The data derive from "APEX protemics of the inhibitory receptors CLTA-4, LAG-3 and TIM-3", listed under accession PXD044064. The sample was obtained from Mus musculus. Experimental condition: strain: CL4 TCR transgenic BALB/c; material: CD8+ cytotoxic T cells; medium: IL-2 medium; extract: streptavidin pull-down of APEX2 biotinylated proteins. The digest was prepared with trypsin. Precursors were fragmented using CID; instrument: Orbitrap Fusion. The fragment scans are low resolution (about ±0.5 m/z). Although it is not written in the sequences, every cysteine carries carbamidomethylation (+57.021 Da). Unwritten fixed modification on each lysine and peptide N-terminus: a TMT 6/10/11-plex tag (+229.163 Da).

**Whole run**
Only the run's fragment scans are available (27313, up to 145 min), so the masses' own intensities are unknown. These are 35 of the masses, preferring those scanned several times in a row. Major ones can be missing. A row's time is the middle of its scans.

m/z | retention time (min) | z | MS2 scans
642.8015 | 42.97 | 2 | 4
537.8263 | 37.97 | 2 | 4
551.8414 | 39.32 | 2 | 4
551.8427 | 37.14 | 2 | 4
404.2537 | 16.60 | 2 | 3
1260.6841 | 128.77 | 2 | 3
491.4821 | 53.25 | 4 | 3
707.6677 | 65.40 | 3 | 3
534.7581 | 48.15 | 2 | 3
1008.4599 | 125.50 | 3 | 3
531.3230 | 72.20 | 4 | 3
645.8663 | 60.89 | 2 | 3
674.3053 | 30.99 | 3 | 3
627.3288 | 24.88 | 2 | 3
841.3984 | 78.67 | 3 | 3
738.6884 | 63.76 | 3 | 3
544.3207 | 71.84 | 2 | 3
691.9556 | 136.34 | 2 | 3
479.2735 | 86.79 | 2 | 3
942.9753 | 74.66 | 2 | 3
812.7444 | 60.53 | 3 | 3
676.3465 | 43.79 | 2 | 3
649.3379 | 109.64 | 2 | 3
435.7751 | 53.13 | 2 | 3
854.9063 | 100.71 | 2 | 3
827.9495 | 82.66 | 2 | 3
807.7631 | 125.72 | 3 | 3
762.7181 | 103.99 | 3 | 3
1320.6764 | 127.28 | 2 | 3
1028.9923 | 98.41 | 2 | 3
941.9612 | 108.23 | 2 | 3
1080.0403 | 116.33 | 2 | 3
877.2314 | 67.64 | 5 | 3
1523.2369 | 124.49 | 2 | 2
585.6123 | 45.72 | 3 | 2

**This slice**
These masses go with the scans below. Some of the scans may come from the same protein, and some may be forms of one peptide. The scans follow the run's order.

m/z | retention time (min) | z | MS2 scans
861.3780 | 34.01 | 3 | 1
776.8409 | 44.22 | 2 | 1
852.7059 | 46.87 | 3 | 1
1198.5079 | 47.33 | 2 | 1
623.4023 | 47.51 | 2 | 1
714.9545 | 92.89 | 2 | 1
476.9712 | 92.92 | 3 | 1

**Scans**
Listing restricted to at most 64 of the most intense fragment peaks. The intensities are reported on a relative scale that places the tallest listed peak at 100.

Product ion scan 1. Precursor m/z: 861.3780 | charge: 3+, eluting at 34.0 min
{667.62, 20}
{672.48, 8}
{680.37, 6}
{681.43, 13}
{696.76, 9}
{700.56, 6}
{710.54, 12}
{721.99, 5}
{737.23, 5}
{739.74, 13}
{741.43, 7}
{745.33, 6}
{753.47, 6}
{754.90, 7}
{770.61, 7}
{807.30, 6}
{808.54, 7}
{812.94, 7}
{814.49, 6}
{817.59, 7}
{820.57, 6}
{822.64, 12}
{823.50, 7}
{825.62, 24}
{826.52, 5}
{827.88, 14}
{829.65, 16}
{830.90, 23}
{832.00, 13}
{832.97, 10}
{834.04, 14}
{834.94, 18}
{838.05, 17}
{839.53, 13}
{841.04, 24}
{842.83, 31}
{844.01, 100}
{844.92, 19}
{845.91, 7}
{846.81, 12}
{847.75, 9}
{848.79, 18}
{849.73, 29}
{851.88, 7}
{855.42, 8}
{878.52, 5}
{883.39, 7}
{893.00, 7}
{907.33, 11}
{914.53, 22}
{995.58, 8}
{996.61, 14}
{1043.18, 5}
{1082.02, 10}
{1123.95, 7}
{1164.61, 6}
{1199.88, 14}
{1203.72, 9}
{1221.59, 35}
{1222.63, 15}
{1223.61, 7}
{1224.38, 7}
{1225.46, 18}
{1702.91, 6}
Shortlist:
#1 SGGGSYGSGGGGGGHGSYGSGSSSGGYR (80%)
Protein: Keratin, type II cytoskeletal 1 (KRT1, P04264, Homo sapiens) (or a close relative), a common contaminant, if the peptide is right
Ions assigned: y13 = 1221.59, y10 = 914.53, b18²⁺ = 834.94, y13 M+1 = 1222.63, b10 = 996.61, b15²⁺ = 681.43, y9-H2O = 839.53, y19²⁺ = 822.64, b20²⁺ = 907.33, y13-H2O = 1203.72, b15-H2O²⁺ = 672.48, y23-H2O²⁺ = 995.58, y8 = 770.61, y12 = 1164.61

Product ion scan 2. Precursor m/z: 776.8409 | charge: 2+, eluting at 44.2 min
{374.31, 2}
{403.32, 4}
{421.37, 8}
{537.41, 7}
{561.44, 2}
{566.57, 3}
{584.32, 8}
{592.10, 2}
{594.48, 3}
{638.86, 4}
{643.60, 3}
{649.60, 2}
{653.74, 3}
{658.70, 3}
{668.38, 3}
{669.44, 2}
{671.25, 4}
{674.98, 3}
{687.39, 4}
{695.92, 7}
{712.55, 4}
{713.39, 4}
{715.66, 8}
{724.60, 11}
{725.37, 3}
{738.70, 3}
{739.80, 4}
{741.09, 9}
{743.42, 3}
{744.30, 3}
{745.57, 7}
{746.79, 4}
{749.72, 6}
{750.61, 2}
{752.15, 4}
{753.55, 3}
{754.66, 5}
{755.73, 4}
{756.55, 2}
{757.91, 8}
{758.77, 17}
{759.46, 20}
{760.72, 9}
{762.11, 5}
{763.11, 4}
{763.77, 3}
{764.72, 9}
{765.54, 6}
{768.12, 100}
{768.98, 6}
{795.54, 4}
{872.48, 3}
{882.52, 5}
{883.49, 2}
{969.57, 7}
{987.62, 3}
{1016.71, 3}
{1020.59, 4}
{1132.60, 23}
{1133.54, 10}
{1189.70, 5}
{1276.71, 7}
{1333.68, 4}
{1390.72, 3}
Shortlist:
#1 GSYGSGGSSYGSGGGS (99%)
Protein: Keratin, type II cytoskeletal 1 (KRT1, P04264, Homo sapiens) (or a close relative), a common contaminant
Ions assigned: precursor-H2O²⁺ = 768.12, b10 = 1132.60, b10 M+1 = 1133.54, y6 = 421.37, y7 = 584.32, b12 = 1276.71, b3 = 537.41, b9 = 969.57, b11 = 1189.70, b8 = 882.52, b13 = 1333.68, y6-H2O = 403.32, b7 = 795.54, b14 = 1390.72, y11 = 872.48, b4 = 594.48, b8 M+1 = 883.49, b2 = 374.31

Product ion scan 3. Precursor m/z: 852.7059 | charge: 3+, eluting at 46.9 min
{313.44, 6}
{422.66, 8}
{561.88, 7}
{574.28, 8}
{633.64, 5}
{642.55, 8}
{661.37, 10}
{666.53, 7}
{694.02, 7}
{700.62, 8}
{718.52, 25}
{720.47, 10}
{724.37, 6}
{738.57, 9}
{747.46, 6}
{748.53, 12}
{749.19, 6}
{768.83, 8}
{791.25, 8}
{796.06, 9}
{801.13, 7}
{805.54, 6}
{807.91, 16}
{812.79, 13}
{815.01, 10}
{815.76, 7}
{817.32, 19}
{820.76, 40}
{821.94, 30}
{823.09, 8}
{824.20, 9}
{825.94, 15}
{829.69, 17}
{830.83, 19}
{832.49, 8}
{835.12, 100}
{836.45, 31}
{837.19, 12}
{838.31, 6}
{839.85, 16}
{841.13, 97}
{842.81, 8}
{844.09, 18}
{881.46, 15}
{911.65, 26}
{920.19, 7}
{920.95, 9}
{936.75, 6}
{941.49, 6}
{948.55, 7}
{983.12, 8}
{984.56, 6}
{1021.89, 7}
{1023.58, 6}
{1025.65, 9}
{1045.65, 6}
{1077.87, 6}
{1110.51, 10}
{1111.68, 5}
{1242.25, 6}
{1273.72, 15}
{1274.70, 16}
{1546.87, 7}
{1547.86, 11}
Shortlist:
#1 GGGGGYGSGGSSYGSGGGSYGSGGGGGGGR (90%)
Protein: Keratin, type II cytoskeletal 1 (KRT1, P04264, Homo sapiens) (or a close relative), a common contaminant
Ions assigned: y23²⁺ = 911.65, y10 = 718.52, b19-H2O²⁺ = 829.69, b13 = 1273.72, y11 = 881.46, b12 = 1110.51, y9 = 661.37, y13 = 1025.65, b22-H2O²⁺ = 983.12, b15-H2O²⁺ = 700.62, y8 = 574.28, y17²⁺ = 642.55, b21²⁺ = 948.55, b20²⁺ = 920.19, b11 = 1023.58, b12 M+1 = 1111.68

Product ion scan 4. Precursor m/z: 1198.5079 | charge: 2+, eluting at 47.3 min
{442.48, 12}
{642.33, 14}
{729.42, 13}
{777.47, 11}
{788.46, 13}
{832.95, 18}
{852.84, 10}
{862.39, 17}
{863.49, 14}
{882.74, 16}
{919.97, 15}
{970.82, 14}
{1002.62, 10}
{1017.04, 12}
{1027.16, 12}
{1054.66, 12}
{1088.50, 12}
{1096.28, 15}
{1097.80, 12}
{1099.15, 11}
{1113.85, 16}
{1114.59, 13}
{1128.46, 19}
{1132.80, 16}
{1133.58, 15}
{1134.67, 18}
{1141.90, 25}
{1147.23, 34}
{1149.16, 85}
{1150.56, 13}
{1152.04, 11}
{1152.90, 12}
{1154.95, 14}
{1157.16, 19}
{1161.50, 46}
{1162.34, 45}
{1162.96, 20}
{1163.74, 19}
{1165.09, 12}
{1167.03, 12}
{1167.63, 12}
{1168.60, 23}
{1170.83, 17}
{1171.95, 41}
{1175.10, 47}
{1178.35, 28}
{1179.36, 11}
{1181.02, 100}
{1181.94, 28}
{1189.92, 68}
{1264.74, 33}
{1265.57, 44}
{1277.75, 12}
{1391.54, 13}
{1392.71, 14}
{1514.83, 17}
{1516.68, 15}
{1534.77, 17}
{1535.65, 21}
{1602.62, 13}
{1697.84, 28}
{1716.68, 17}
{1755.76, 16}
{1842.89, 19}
Relative to scan 2, the neutral mass is about 843.33 Da heavier. Shared peaks include scan 2's b8 and b10. Shifted by that mass: that scan's y6 to 1264.74 (y17 here).
Shortlist:
#1 GSYGSGGSSYGSGGGSYGSGGGGGGHG (60%)
Protein: Keratin, type II cytoskeletal 1 (KRT1, P04264, Homo sapiens) (or a close relative), a common contaminant, if the peptide is right
Ions assigned: precursor-H2O²⁺ = 1189.92, y17 = 1264.74, b17 = 1697.84, y19 = 1514.83, b16 = 1534.77, y11 = 862.39, b10 = 1132.80, b8 = 882.74, y9 = 642.33, b10-H2O = 1114.59, b7-H2O = 777.47

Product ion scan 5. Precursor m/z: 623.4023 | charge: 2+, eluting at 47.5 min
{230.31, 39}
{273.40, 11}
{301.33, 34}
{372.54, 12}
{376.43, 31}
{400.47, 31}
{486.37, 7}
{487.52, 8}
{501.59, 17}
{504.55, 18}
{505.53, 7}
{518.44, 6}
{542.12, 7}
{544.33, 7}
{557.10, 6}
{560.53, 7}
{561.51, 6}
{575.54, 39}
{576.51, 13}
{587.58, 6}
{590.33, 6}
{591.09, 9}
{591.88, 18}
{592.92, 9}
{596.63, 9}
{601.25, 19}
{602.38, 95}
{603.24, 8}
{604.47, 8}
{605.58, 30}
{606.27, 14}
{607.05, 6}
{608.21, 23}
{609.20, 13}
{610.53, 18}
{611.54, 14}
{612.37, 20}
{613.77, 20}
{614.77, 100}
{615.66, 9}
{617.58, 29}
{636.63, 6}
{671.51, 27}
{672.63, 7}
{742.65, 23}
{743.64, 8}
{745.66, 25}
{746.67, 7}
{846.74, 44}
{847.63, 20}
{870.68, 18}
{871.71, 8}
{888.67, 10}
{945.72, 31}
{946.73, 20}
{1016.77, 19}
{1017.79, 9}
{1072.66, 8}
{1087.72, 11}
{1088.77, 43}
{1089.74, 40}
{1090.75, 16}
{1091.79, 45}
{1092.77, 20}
Shortlist:
#1 AVTQQIK (50%)
#2 AVTQIQK (40%)
Protein: E3 ubiquitin-protein ligase UBR2 (Ubr2, Q6WKZ8), if the peptide is right
Ions assigned (best match): precursor-H2O²⁺ = 614.77, y5 = 846.74, b1 = 301.33, y1 = 376.43, b2 = 400.47, y6 = 945.72, y3 = 617.58, y4 = 745.66, y5 M+1 = 847.63, y6 M+1 = 946.73, b6 = 870.68, b3 = 501.59, a2 = 372.54, a1 = 273.40, b6 M+1 = 871.71, y4 M+1 = 746.67

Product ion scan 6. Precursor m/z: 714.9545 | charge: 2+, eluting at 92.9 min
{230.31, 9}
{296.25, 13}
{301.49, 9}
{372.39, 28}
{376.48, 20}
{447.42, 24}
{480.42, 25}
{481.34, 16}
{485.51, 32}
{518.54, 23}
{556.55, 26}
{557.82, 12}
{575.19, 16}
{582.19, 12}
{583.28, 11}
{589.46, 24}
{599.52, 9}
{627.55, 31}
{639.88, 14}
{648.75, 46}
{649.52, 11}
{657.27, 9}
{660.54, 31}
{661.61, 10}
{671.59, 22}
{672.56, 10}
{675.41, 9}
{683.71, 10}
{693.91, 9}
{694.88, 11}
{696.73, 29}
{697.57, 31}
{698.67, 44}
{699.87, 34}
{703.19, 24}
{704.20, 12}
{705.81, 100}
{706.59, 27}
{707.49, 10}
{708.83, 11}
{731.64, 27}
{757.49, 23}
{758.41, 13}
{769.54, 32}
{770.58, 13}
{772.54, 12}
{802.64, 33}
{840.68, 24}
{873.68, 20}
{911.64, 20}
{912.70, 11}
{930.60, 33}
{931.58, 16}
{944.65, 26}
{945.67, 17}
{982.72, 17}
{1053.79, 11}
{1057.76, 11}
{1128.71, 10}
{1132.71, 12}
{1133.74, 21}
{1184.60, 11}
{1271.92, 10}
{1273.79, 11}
Shortlist:
#1 AAIAAAAAAAAK (99%)
Protein: a variant or close relative of Large ribosomal subunit protein eL14 (Rpl14, Q9CR57)
Ions assigned: precursor-H2O²⁺ = 705.81, b6 = 698.67, y7 = 802.64, b7 = 769.54, b3 = 485.51, b5 = 627.55, y5 = 660.54, b2 = 372.39, y6 = 731.64, b4 = 556.55, y9 = 944.65, y4 = 589.46, b8 = 840.68, y2 = 447.42, y3 = 518.54, y8 = 873.68, y1 = 376.48, b9 = 911.64, b10 = 982.72, y9 M+1 = 945.67, b7 M+1 = 770.58, b9 M+1 = 912.70, b11 = 1053.79, y10 = 1057.76, y11 = 1128.71, y5 M+1 = 661.61, b1 = 301.49, a5 = 599.52

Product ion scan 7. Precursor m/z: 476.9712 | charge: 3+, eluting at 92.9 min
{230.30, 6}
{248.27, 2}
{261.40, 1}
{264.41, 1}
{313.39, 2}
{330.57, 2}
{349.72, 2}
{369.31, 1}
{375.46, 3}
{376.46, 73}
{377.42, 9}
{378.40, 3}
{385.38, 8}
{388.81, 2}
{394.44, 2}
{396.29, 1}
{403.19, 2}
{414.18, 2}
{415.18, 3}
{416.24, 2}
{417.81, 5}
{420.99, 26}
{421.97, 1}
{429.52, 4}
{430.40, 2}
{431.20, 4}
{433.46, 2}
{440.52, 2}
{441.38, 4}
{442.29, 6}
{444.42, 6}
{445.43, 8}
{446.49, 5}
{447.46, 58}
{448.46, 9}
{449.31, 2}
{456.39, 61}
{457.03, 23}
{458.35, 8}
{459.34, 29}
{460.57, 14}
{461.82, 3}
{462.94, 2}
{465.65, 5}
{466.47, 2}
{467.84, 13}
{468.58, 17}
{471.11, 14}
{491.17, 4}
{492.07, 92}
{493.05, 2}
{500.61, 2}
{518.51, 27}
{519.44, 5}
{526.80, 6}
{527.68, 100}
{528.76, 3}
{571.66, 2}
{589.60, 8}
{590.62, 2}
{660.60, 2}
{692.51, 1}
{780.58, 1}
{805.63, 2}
Same neutral mass as scan 6, at another charge and at about the same time. The peaks in common include scan 6's y1, y2, y3 and y4.
Shortlist:
#1 AAIAAAAAAAAK (90%)
Protein: a variant or close relative of Large ribosomal subunit protein eL14 (Rpl14, Q9CR57)
Ions assigned: b11²⁺ = 527.68, b10²⁺ = 492.07, y1 = 376.46, b9²⁺ = 456.39, y2 = 447.46, y3 = 518.51, b8²⁺ = 420.99, precursor-H2O³⁺ = 471.11, y2 M+1 = 448.46, y1 M+1 = 377.42, b7²⁺ = 385.38, y4 = 589.60, y3 M+1 = 519.44, y4 M+1 = 590.62

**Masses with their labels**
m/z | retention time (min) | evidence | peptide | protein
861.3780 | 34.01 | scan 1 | SGGGSYGSGGGGGGHGSYGSGSSSGGYR (uncertain) | KRT1 of Homo sapiens (or a close relative), a contaminant, if the peptide is right
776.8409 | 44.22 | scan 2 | GSYGSGGSSYGSGGGS | KRT1 of Homo sapiens (or a close relative), a contaminant
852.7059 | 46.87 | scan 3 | GGGGGYGSGGSSYGSGGGSYGSGGGGGGGR | KRT1 of Homo sapiens (or a close relative), a contaminant
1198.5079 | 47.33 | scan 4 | GSYGSGGSSYGSGGGSYGSGGGGGGHG (uncertain) | KRT1 of Homo sapiens (or a close relative), a contaminant, if the peptide is right
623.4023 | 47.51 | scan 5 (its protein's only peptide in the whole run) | AVTQQIK (uncertain) | Ubr2, if the peptide is right (rests on one peptide)
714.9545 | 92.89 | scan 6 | AAIAAAAAAAAK | a variant or close relative of Rpl14
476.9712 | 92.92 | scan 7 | AAIAAAAAAAAK | a variant or close relative of Rpl14

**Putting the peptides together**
- Scans 2 and 3: 2 peptides of Keratin, type II cytoskeletal 1 (KRT1, P04264, Homo sapiens), a common contaminant. These scans cover residues 520-565 of its 644 residues. Scans 1 and 4 may belong here too.